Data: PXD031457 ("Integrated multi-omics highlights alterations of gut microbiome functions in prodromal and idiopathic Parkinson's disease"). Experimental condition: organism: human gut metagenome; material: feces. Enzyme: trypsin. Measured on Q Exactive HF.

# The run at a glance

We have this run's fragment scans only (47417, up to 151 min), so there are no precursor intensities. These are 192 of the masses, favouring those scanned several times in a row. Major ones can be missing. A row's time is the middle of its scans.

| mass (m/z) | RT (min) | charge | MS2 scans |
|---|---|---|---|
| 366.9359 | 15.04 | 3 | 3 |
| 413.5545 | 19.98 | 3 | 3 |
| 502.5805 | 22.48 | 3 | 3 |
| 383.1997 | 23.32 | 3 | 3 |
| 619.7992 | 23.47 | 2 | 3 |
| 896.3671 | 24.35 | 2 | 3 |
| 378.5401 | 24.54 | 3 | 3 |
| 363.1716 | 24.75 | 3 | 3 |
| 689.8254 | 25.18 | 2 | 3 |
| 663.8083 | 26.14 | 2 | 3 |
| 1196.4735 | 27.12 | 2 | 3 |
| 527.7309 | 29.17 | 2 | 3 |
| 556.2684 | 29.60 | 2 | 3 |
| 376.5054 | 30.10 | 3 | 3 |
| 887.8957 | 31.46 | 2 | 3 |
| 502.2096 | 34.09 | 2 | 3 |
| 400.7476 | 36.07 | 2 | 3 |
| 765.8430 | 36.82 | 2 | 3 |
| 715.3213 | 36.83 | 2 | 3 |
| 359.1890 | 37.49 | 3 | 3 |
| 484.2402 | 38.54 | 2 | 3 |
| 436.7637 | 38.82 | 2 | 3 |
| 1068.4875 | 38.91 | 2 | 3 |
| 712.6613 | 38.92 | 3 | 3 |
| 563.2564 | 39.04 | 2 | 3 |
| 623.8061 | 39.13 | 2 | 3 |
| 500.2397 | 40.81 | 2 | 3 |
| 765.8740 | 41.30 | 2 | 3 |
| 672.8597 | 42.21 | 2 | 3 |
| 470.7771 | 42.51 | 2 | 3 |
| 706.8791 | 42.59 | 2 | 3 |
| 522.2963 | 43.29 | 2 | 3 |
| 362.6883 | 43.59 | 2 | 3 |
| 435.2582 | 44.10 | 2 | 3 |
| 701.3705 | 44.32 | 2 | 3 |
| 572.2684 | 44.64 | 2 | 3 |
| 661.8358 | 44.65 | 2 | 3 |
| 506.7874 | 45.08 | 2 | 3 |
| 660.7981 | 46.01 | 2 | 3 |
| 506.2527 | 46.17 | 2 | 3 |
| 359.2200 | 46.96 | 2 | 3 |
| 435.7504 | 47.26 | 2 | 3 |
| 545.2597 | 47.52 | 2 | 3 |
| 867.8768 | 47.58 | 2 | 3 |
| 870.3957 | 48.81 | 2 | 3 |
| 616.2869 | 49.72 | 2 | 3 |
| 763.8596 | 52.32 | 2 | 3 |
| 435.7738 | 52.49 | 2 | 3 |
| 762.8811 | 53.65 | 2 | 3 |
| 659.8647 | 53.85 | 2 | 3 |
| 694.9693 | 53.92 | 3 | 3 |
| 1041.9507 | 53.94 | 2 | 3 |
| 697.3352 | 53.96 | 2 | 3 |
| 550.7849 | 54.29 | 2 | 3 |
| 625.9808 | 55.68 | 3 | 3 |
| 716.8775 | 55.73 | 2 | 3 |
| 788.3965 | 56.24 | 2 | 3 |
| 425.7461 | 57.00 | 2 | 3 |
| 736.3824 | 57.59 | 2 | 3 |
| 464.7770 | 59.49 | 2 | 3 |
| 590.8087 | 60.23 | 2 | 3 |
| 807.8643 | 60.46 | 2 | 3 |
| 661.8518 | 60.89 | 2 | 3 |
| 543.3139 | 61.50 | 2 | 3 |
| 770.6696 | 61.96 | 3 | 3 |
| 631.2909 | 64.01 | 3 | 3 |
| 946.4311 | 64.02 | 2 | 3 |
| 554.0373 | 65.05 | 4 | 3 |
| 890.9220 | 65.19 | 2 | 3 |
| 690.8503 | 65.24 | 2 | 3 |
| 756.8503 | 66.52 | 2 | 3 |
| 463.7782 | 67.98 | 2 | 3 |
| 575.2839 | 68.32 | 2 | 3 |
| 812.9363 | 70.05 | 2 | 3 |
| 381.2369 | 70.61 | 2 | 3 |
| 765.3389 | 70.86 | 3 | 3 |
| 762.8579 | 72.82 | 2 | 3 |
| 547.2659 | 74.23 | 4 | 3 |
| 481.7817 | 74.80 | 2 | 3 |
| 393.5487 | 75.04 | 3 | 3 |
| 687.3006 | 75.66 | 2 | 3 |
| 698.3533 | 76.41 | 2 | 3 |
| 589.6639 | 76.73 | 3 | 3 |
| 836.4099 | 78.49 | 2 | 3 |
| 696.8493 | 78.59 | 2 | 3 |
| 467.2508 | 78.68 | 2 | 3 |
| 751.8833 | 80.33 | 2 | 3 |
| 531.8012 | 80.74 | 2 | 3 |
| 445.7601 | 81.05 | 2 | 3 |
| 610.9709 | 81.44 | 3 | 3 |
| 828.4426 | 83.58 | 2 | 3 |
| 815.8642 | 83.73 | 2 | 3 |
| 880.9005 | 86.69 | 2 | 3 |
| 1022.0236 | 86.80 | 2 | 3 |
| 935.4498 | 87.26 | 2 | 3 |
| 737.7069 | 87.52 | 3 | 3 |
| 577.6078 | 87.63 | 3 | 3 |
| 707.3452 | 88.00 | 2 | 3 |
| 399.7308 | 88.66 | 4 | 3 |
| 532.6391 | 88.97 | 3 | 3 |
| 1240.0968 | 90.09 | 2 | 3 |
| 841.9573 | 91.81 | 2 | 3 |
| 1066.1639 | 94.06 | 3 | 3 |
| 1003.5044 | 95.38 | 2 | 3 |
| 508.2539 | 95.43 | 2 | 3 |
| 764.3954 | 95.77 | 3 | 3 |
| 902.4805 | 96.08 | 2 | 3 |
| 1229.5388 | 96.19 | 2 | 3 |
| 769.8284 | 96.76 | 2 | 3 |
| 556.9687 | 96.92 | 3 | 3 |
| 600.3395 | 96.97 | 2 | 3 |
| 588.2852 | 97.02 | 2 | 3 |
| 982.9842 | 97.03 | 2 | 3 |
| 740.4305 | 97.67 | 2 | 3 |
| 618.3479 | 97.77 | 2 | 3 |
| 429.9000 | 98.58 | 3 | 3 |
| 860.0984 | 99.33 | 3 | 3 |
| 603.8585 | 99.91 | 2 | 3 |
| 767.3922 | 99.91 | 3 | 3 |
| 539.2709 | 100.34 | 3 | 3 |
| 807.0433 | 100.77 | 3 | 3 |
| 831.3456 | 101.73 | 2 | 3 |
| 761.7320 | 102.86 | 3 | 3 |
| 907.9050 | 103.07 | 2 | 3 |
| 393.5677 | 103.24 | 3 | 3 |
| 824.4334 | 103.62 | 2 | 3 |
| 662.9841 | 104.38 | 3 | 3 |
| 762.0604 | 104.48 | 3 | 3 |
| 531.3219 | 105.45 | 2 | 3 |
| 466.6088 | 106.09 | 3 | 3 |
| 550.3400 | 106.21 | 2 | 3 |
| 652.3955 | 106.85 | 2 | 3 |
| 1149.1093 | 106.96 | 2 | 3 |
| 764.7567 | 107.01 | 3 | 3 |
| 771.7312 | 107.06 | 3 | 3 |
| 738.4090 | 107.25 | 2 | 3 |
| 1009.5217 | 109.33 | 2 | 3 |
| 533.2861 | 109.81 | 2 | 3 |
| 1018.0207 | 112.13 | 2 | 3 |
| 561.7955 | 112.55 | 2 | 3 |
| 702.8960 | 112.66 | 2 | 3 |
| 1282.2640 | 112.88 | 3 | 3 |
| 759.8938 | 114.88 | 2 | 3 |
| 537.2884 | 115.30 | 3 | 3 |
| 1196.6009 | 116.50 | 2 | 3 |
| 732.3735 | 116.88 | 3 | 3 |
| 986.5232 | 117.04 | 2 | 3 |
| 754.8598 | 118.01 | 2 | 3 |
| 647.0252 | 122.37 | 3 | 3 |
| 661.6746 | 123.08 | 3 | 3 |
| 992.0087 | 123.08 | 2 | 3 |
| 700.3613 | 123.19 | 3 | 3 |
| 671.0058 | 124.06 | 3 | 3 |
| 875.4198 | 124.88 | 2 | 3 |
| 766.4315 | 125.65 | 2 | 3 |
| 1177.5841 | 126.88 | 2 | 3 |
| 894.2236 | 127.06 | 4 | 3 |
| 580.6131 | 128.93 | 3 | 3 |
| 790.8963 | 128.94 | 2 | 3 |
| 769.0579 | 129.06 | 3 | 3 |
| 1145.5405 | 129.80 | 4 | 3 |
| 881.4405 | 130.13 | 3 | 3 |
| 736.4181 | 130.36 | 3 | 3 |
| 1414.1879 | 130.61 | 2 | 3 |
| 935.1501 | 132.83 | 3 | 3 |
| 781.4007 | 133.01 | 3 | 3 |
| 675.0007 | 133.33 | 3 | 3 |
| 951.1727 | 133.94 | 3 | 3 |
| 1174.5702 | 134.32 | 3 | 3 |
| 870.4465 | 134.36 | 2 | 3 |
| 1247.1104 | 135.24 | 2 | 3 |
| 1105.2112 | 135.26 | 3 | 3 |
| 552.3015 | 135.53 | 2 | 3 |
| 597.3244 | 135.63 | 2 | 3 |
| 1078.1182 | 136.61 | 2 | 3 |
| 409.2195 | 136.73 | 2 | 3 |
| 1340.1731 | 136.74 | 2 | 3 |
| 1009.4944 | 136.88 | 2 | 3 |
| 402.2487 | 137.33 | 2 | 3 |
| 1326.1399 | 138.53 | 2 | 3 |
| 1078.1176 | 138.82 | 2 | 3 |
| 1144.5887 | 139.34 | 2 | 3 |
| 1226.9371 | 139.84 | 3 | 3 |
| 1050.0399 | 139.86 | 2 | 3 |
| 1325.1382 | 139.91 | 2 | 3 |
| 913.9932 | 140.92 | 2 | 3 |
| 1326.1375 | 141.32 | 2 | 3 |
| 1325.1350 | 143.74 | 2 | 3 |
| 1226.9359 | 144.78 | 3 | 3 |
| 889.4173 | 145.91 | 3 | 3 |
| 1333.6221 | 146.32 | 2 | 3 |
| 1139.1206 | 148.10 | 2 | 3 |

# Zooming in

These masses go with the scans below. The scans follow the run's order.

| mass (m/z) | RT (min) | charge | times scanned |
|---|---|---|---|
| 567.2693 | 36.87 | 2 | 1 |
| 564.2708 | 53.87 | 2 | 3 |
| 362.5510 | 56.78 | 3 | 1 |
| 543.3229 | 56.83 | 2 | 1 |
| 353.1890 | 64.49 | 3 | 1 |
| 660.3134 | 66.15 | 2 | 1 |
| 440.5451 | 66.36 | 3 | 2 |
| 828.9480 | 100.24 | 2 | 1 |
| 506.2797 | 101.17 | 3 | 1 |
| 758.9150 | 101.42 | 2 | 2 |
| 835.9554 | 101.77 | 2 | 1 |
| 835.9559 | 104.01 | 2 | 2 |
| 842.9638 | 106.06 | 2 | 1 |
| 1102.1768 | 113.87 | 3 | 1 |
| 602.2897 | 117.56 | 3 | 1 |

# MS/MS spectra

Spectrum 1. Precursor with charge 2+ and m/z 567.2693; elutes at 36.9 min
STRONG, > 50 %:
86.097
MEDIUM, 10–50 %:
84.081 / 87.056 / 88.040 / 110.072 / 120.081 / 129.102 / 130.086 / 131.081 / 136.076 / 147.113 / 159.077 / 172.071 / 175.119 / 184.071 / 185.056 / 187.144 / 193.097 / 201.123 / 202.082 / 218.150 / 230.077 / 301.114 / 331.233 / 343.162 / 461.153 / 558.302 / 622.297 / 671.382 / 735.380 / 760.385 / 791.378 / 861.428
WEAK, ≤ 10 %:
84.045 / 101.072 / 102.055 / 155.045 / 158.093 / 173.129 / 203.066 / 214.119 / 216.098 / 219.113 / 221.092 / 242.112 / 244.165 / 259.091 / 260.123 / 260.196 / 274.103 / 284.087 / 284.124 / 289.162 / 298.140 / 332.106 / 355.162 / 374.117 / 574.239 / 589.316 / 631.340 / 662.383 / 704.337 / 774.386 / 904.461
Best match: NDISDEELAK, probability 99%
Annotated peaks: 84.05 -> Imm-E-H2O | 84.08 -> Imm-K-NH3 | 86.10 -> Imm-L/I | 87.06 -> a1 | 88.04 -> Imm-D | 102.06 -> Imm-E | 129.10 -> y1-H2O | 130.09 -> y1-NH3 | 147.11 -> y1 | 201.12 -> y2-NH3 | 202.08 -> a2 | 218.15 -> y2 | 230.08 -> b2 | 331.23 -> y3 | 332.11 -> int. SDE | 343.16 -> b3 | 374.12 -> int. DEE | 461.15 -> int. SDEE | 589.32 -> y5 | 791.38 -> y7 | 904.46 -> y8

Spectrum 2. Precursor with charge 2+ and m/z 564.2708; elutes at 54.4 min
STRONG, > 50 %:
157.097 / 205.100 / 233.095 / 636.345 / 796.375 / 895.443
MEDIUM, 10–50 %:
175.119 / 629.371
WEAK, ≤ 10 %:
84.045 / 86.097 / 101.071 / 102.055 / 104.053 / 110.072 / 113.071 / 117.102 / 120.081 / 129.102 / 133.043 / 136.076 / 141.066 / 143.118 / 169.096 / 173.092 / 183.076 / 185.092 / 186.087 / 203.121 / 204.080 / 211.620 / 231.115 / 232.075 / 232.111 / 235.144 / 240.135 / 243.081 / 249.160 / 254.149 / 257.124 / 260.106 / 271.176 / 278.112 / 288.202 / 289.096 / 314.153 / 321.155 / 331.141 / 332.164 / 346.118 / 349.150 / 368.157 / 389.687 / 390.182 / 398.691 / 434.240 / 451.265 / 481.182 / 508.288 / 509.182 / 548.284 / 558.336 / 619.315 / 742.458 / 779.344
Best match: TMVC(+57.02)AGGYIR, probability 99%
Annotated peaks: 86.10 -> Imm-L/I | 104.05 -> Imm-M | 133.04 -> Imm-C(cam) | 136.08 -> Imm-Y | 175.12 -> y1 | 186.09 -> int. AGG | 203.12 -> int. MV-CO | 204.08 -> int. C(+57.02)A-CO | 205.10 -> a2 | 231.12 -> int. MV | 232.08 -> int. C(+57.02)A | 232.11 -> int. VC(+57.02)-CO | 233.10 -> b2 | 260.11 -> int. VC(+57.02) | 271.18 -> y2-NH3 | 278.11 -> int. GGY | 288.20 -> y2 | 289.10 -> int. C(+57.02)AG | 314.15 -> b3-H2O | 331.14 -> int. VC(+57.02)A | 332.16 -> b3 | 346.12 -> int. C(+57.02)AGG | 349.15 -> int. AGGY | 390.18 -> y7-NH3²⁺ | 398.69 -> y7²⁺ | 434.24 -> y3-NH3 | 451.27 -> y3 | 508.29 -> y4 | 548.28 -> y5-NH3 | 619.32 -> y6-NH3 | 636.35 -> y6 | 779.34 -> y7-NH3 | 796.38 -> y7 | 895.44 -> y8

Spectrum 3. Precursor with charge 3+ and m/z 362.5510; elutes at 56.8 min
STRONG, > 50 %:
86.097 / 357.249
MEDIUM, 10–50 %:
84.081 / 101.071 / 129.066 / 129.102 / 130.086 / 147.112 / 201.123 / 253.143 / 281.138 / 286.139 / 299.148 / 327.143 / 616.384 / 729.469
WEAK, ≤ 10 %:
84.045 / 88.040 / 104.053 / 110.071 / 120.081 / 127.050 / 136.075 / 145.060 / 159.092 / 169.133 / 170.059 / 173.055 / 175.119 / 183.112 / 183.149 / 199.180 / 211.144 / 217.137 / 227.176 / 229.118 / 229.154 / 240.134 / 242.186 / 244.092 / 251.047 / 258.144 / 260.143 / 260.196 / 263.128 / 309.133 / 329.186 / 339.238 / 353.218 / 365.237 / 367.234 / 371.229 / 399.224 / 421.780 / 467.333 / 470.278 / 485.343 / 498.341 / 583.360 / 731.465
Best match: AGDLLMKPLK, probability 99%
Annotated peaks: 84.08 -> Imm-K-NH3 | 86.10 -> Imm-L/I | 88.04 -> Imm-D | 101.07 -> a2 | 104.05 -> Imm-M | 129.07 -> b2 | 129.10 -> y1-H2O | 130.09 -> y1-NH3 | 145.06 -> int. GD-CO | 147.11 -> y1 | 173.06 -> int. GD | 183.15 -> int. PL-CO | 199.18 -> int. LL-CO | 201.12 -> int. DL-CO | 211.14 -> int. PL | 227.18 -> int. LL | 229.12 -> int. DL | 242.19 -> y2-H2O | 244.09 -> b3 | 260.14 -> int. MK | 260.20 -> y2 | 286.14 -> int. GDL | 339.24 -> y3-H2O | 357.25 -> y3 | 365.24 -> y6²⁺ | 399.22 -> int. GDLL | 421.78 -> y7²⁺ | 467.33 -> y4-H2O | 470.28 -> int. LMKP | 485.34 -> y4 | 616.38 -> y5 | 729.47 -> y6

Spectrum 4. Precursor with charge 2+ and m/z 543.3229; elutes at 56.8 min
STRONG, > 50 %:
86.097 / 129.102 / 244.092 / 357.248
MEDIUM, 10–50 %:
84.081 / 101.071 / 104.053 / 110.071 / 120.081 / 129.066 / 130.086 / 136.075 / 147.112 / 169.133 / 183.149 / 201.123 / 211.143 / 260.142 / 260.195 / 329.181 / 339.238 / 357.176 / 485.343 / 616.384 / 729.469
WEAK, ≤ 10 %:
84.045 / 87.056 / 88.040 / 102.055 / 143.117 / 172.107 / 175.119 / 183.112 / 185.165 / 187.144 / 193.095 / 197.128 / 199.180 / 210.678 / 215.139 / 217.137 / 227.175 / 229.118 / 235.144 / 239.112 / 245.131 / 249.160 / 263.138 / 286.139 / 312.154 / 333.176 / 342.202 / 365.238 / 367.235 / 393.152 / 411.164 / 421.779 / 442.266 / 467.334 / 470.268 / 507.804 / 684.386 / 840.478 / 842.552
Same neutral mass as scan 3, in a different charge state and at about the same time. Recurring here: that scan's y1, y2, y3, y4, y5, y6, y6²⁺ and y7²⁺.
Best match: AGDLLMKPLK, probability 99%
Annotated peaks: 84.08 -> Imm-K-NH3 | 86.10 -> Imm-L/I | 88.04 -> Imm-D | 101.07 -> a2 | 104.05 -> Imm-M | 129.07 -> b2 | 129.10 -> y1-H2O | 130.09 -> y1-NH3 | 147.11 -> y1 | 183.15 -> int. PL-CO | 199.18 -> int. LL-CO | 201.12 -> int. DL-CO | 211.14 -> int. PL | 217.14 -> int. LM-CO | 227.18 -> int. LL | 229.12 -> int. DL | 244.09 -> b3 | 245.13 -> int. LM | 260.14 -> int. MK | 260.20 -> y2 | 286.14 -> int. GDL | 329.18 -> a4 | 339.24 -> y3-H2O | 342.20 -> int. DLL | 357.18 -> b4 | 357.25 -> y3 | 365.24 -> y6²⁺ | 421.78 -> y7²⁺ | 467.33 -> y4-H2O | 485.34 -> y4 | 507.80 -> y9²⁺ | 616.38 -> y5 | 729.47 -> y6 | 842.55 -> y7

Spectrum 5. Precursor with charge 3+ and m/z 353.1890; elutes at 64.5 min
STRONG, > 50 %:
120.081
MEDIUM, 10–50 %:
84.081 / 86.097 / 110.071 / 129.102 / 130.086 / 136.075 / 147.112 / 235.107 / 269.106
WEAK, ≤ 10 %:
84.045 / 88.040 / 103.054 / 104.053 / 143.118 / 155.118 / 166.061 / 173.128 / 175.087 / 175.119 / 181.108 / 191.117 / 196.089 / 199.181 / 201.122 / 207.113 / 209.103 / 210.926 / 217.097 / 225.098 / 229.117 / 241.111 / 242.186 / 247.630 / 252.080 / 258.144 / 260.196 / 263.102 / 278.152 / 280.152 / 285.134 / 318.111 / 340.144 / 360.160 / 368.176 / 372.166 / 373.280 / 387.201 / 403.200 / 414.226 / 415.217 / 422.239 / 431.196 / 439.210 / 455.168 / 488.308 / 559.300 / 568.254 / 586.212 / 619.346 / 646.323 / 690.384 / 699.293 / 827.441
Best match: VMHAMDLLK, probability 99%
Annotated peaks: 84.08 -> Imm-K-NH3 | 86.10 -> Imm-L/I | 88.04 -> Imm-D | 104.05 -> Imm-M | 110.07 -> Imm-H | 129.10 -> y1-H2O | 130.09 -> y1-NH3 | 147.11 -> y1 | 242.19 -> y2-H2O | 260.20 -> y2 | 318.11 -> int. AMD | 340.14 -> int. MHA | 360.16 -> int. MDL | 368.18 -> b3 | 373.28 -> y3 | 414.23 -> y7²⁺ | 431.20 -> int. AMDL | 439.21 -> b4 | 455.17 -> int. HAMD | 488.31 -> y4 | 619.35 -> y5 | 690.38 -> y6 | 827.44 -> y7

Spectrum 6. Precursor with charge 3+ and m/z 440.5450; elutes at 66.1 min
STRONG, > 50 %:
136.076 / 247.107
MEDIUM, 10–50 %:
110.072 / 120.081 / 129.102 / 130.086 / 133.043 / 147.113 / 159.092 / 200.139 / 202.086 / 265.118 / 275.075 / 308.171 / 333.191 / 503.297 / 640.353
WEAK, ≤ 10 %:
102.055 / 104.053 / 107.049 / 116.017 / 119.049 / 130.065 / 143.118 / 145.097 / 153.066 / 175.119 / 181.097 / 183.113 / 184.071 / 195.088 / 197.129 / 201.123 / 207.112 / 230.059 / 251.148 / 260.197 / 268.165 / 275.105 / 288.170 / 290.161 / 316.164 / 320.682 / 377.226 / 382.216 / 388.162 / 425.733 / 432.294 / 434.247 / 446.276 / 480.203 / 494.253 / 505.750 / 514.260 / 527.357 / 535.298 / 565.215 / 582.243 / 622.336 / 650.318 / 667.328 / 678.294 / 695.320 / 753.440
Best match: EYC(+57.02)NLHGLWK, probability 99%
Annotated peaks: 102.06 -> a1 | 110.07 -> Imm-H | 129.10 -> y1-H2O | 130.09 -> y1-NH3 | 133.04 -> Imm-C(cam) | 136.08 -> Imm-Y | 147.11 -> y1 | 159.09 -> Imm-W | 195.09 -> int. HG | 251.15 -> int. LH | 265.12 -> a2 | 275.11 -> b2-H2O | 308.17 -> int. LHG | 316.16 -> y2-NH3 | 320.68 -> y5²⁺ | 333.19 -> y2 | 377.23 -> y6²⁺ | 388.16 -> int. C(+57.02)NL | 425.73 -> y7-NH3²⁺ | 434.25 -> y7²⁺ | 446.28 -> y3 | 494.25 -> int. HGLW | 503.30 -> y4 | 505.75 -> y8-NH3²⁺ | 514.26 -> y8²⁺ | 640.35 -> y5 | 753.44 -> y6

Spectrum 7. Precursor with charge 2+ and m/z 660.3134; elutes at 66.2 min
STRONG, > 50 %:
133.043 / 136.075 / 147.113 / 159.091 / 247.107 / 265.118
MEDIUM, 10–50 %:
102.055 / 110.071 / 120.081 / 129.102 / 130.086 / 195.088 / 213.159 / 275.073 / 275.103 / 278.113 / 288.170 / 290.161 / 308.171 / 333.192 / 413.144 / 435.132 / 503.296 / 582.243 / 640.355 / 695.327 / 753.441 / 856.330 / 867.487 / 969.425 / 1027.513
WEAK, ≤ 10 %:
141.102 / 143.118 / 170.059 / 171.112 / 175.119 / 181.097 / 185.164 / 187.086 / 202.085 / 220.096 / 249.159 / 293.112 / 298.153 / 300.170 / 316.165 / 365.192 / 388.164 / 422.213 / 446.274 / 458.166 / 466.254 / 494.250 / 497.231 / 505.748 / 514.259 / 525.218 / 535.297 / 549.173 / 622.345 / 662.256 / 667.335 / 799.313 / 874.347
Same neutral mass as scan 6, in a different charge state and at about the same time. Shared peaks include that scan's y1, y2, y3, y4, y5, y6 and y8²⁺.
Best match: EYC(+57.02)NLHGLWK, probability 99%
Annotated peaks: 102.06 -> a1 | 110.07 -> Imm-H | 129.10 -> y1-H2O | 130.09 -> y1-NH3 | 133.04 -> Imm-C(cam) | 136.08 -> Imm-Y | 143.12 -> int. GL-CO | 147.11 -> y1 | 159.09 -> Imm-W | 171.11 -> int. GL | 195.09 -> int. HG | 265.12 -> a2 | 275.10 -> b2-H2O | 293.11 -> b2 | 300.17 -> int. LW | 308.17 -> int. LHG | 316.17 -> y2-NH3 | 333.19 -> y2 | 365.19 -> int. NLH | 388.16 -> int. C(+57.02)NL | 422.21 -> int. NLHG | 435.13 -> b3-H2O | 446.27 -> y3 | 494.25 -> int. HGLW | 503.30 -> y4 | 505.75 -> y8-NH3²⁺ | 514.26 -> y8²⁺ | 549.17 -> b4-H2O | 640.36 -> y5 | 662.26 -> b5-H2O | 753.44 -> y6 | 799.31 -> b6-H2O | 867.49 -> y7 | 874.35 -> b7 | 969.43 -> b8-H2O | 1027.51 -> y8

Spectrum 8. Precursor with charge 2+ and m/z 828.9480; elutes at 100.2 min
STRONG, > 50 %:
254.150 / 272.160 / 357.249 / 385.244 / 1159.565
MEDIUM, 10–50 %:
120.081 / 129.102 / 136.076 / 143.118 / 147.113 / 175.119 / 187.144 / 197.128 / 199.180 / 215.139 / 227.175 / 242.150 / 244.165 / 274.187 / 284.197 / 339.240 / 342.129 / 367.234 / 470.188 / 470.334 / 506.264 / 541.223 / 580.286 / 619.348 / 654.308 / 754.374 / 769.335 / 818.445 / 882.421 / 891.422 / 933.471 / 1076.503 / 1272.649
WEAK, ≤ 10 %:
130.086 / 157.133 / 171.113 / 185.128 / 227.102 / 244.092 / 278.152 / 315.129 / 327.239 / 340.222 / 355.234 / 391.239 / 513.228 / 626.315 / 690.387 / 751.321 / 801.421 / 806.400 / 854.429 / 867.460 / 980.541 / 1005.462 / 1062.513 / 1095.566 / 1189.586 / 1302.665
Best match: LTGIIPEDQAIDLMK, probability 99%
Annotated peaks: 129.10 -> y1-H2O | 130.09 -> y1-NH3 | 143.12 -> int. GI-CO | 147.11 -> y1 | 157.13 -> int. AI-CO | 171.11 -> int. GI | 185.13 -> int. AI | 187.14 -> a2 | 197.13 -> b2-H2O | 199.18 -> int. II-CO | 215.14 -> b2 | 227.10 -> int. PE | 227.18 -> int. II | 244.09 -> int. DQ | 244.17 -> a3 | 254.15 -> b3-H2O | 272.16 -> b3 | 278.15 -> y2 | 284.20 -> int. GII | 315.13 -> int. DQA | 342.13 -> int. PED | 357.25 -> a4 | 367.23 -> b4-H2O | 385.24 -> b4 | 391.24 -> y3 | 470.19 -> int. PEDQ | 506.26 -> y4 | 541.22 -> int. PEDQA | 580.29 -> y10²⁺ | 619.35 -> y5 | 654.31 -> int. PEDQAI | 690.39 -> y6 | 801.42 -> y7-NH3 | 818.45 -> y7 | 933.47 -> y8 | 1062.51 -> y9 | 1159.57 -> y10 | 1272.65 -> y11

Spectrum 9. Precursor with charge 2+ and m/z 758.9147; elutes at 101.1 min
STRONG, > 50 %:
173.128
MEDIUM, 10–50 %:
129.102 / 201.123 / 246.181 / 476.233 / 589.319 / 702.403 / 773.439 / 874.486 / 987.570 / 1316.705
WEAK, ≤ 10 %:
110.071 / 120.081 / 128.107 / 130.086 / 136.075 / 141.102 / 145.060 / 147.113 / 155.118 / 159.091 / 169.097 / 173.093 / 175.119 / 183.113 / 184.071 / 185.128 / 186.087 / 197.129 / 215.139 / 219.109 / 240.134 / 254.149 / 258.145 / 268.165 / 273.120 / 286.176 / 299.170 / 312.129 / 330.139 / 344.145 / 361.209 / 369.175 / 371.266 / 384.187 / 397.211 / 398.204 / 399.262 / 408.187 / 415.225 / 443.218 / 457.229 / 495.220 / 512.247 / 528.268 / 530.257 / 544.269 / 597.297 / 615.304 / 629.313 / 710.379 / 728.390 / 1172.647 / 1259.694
Best match: TVGSGQITALLDDVK, probability 50%; or TVGSGQITAILDDVK, probability 50%
Annotated peaks (first sequence): 129.10 -> y1-H2O | 130.09 -> y1-NH3 | 145.06 -> int. GS | 147.11 -> y1 | 173.09 -> int. TA | 173.13 -> a2 | 183.11 -> b2-H2O | 185.13 -> int. AL | 186.09 -> int. GQ | 197.13 -> int. IT-H2O | 201.12 -> b2 | 215.14 -> int. IT | 240.13 -> b3-H2O | 246.18 -> y2 | 258.15 -> b3 | 268.17 -> int. ITA-H2O | 273.12 -> int. SGQ | 286.18 -> int. ITA | 299.17 -> int. GQI | 330.14 -> int. GSGQ | 344.15 -> int. LDD | 361.21 -> y3 | 384.19 -> b5-H2O | 399.26 -> int. ITAL | 457.23 -> int. LLDD | 476.23 -> y4 | 512.25 -> b6-H2O | 530.26 -> b6 | 589.32 -> y5 | 702.40 -> y6 | 773.44 -> y7 | 874.49 -> y8 | 987.57 -> y9 | 1172.65 -> y11 | 1316.71 -> y13

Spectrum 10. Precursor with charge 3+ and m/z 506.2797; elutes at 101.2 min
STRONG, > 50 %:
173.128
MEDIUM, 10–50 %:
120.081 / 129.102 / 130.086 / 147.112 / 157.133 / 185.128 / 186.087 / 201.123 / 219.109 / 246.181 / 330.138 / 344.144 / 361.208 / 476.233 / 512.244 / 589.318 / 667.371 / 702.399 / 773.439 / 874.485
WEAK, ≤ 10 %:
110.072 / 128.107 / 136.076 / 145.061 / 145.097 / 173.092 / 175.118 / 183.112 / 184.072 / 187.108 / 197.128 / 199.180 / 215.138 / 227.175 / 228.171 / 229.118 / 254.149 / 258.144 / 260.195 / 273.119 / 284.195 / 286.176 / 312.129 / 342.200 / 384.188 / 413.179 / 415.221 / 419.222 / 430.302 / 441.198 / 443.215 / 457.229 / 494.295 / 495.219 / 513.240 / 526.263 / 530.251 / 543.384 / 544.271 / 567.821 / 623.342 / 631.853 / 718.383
Best match: TVGSGQITALLDDVK, probability 50%; or TVGSGQITAILDDVK, probability 50%
Annotated peaks (first sequence): 129.10 -> y1-H2O | 130.09 -> y1-NH3 | 145.06 -> int. GS | 145.10 -> int. TA-CO | 147.11 -> y1 | 157.13 -> int. AL-CO | 173.09 -> int. TA | 173.13 -> a2 | 183.11 -> b2-H2O | 185.13 -> int. AL | 186.09 -> int. GQ | 197.13 -> int. IT-H2O | 199.18 -> int. LL-CO | 201.12 -> b2 | 215.14 -> int. IT | 227.18 -> int. LL | 228.17 -> y2-H2O | 229.12 -> int. LD | 246.18 -> y2 | 258.14 -> b3 | 273.12 -> int. SGQ | 286.18 -> int. ITA | 330.14 -> int. GSGQ | 342.20 -> int. LLD | 344.14 -> int. LDD | 361.21 -> y3 | 384.19 -> b5-H2O | 443.22 -> int. LDDV | 457.23 -> int. LLDD | 476.23 -> y4 | 512.24 -> b6-H2O | 530.25 -> b6 | 589.32 -> y5 | 702.40 -> y6 | 773.44 -> y7 | 874.49 -> y8

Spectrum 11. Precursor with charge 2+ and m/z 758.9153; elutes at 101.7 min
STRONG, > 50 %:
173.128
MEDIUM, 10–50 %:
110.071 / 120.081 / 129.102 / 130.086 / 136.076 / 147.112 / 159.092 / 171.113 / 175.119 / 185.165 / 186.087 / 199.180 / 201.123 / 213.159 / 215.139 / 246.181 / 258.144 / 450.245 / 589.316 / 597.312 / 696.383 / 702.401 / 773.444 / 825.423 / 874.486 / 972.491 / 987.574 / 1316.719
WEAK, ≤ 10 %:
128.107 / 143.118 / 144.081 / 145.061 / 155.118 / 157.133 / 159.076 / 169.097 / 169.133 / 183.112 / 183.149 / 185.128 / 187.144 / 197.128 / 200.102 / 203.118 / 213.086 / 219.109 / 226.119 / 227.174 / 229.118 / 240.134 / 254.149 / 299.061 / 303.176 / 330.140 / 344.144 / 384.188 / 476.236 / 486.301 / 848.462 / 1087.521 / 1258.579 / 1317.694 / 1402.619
Best match: TVGSGQITALLDDVK, probability 50%; or TVGSGQITAILDDVK, probability 50%
Annotated peaks (first sequence): 129.10 -> y1-H2O | 130.09 -> y1-NH3 | 147.11 -> y1 | 173.13 -> a2 | 183.11 -> b2-H2O | 201.12 -> b2 | 240.13 -> b3-H2O | 246.18 -> y2 | 258.14 -> b3 | 330.14 -> int. GSGQ | 344.14 -> int. LDD | 384.19 -> b5-H2O | 476.24 -> y4 | 589.32 -> y5 | 702.40 -> y6 | 773.44 -> y7 | 874.49 -> y8 | 987.57 -> y9 | 1316.72 -> y13

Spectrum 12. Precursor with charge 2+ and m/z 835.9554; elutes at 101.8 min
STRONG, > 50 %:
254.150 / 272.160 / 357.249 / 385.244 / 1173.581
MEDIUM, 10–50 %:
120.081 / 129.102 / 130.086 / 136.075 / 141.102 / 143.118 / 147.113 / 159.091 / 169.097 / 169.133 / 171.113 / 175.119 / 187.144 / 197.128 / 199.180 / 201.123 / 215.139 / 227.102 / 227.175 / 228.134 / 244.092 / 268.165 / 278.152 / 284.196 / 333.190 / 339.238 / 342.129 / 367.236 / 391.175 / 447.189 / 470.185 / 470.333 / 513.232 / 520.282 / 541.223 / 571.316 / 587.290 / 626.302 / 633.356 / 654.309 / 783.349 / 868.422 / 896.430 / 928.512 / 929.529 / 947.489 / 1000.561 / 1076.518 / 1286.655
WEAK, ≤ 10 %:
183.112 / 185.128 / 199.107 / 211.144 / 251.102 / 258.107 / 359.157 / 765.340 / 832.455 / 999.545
Best match: no confident match

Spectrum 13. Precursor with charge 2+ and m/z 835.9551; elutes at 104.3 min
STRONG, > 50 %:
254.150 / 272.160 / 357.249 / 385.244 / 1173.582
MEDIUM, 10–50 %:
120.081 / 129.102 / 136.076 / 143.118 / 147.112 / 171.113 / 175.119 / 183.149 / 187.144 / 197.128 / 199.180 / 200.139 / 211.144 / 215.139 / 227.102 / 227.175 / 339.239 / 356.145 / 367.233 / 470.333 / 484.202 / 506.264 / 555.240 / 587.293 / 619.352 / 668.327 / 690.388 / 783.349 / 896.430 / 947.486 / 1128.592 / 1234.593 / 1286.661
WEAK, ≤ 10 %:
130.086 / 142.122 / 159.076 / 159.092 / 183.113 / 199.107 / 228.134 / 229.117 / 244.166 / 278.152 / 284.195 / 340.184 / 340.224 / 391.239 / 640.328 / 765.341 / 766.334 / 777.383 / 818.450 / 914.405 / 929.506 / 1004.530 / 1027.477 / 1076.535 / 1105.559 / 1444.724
Best match: not identified

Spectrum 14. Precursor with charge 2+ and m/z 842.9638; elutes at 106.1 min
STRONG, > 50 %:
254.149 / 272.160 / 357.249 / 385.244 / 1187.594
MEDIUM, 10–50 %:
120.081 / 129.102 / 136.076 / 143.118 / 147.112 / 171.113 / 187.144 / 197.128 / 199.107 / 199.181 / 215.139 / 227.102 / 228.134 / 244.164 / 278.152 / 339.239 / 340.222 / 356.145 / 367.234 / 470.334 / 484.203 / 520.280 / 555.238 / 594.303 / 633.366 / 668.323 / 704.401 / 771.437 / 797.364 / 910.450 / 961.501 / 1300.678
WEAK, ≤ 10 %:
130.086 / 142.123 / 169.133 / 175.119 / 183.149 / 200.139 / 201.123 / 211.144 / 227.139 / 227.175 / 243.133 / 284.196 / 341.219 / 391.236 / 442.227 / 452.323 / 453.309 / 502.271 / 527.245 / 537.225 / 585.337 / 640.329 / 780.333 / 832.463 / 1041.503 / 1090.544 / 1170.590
Best match: unidentified

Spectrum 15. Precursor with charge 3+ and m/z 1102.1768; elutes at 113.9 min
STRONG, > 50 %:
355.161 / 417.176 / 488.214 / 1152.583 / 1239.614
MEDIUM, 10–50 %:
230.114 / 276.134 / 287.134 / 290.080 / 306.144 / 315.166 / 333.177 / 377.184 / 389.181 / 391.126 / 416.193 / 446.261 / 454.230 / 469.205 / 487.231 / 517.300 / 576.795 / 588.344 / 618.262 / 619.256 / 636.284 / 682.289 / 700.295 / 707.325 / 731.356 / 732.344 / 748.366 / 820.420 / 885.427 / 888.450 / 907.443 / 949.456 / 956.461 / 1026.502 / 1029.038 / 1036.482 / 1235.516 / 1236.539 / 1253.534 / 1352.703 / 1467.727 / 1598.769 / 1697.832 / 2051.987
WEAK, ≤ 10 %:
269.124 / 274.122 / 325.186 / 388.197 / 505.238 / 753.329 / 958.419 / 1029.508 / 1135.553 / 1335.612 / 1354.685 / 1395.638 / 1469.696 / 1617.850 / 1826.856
Best match: QTGFAMLC(+57.02)ETNPQEVMDLSPVAHC(+57.02)AALEGK, probability 99%
Annotated peaks: 230.11 -> b2 | 269.12 -> b3-H2O | 274.12 -> int. LC(+57.02) | 276.13 -> int. GFA | 287.13 -> b3 | 290.08 -> int. C(+57.02)E | 306.14 -> int. TGF | 315.17 -> y3-H2O | 333.18 -> y3 | 355.16 -> int. PQE | 377.18 -> int. TGFA | 391.13 -> int. C(+57.02)ET | 416.19 -> b4-H2O | 417.18 -> b4-NH3 | 446.26 -> y4 | 454.23 -> int. PQEV | 469.21 -> int. NPQE | 487.23 -> b5-H2O | 488.21 -> b5-NH3 | 505.24 -> b5 | 517.30 -> y5 | 576.80 -> y11²⁺ | 619.26 -> b6-NH3 | 636.28 -> b6 | 700.30 -> int. PQEVMD | 731.36 -> b7-H2O | 732.34 -> b7-NH3 | 748.37 -> y7 | 885.43 -> y8 | 956.46 -> y9 | 1026.50 -> y19²⁺ | 1135.55 -> y11-NH3 | 1152.58 -> y11 | 1235.52 -> b11-H2O | 1239.61 -> y12 | 1253.53 -> b11 | 1352.70 -> y13 | 1467.73 -> y14 | 1598.77 -> y15 | 1697.83 -> y16 | 2051.99 -> y19

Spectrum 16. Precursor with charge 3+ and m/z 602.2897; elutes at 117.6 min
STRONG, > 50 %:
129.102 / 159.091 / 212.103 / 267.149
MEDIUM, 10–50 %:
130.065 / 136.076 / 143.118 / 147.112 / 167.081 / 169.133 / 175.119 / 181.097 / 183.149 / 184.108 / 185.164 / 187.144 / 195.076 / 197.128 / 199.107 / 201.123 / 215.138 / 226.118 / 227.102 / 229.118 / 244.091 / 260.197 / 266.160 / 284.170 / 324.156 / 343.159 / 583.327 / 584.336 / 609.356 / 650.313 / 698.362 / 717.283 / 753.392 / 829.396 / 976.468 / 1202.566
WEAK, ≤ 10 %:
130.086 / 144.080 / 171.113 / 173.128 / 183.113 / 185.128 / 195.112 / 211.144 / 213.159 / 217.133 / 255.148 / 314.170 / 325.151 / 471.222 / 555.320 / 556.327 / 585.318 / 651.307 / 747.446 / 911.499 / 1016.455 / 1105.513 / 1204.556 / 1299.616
Best match: FFPNPPEFMDWLHK, probability 99%
Annotated peaks: 129.10 -> y1-H2O | 130.09 -> y1-NH3 | 147.11 -> y1 | 159.09 -> Imm-W | 266.16 -> y2-H2O | 267.15 -> a2 | 284.17 -> y2 | 324.16 -> int. PPE | 471.22 -> int. PPEF | 583.33 -> y4 | 650.31 -> y10²⁺ | 698.36 -> y5 | 829.40 -> b7 | 976.47 -> b8 | 1105.51 -> y8 | 1202.57 -> y9 | 1299.62 -> y10

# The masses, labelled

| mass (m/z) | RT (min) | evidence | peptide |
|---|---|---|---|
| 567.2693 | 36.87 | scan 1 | NDISDEELAK |
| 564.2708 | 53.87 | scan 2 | TMVC(+57.02)AGGYIR |
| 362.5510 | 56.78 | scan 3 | AGDLLMKPLK |
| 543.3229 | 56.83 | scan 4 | AGDLLMKPLK |
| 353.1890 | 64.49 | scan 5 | VMHAMDLLK |
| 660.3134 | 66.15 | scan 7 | EYC(+57.02)NLHGLWK |
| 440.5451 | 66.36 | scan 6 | EYC(+57.02)NLHGLWK |
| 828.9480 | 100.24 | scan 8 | LTGIIPEDQAIDLMK |
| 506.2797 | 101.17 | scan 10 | TVGSGQITALLDDVK (I or L uncertain) |
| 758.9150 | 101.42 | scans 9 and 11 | TVGSGQITALLDDVK (I or L uncertain) |
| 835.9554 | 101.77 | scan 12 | not assigned |
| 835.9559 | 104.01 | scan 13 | not assigned |
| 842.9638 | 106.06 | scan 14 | not assigned |
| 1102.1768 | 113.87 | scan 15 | QTGFAMLC(+57.02)ETNPQEVMDLSPVAHC(+57.02)AALEGK |
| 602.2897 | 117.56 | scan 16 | FFPNPPEFMDWLHK |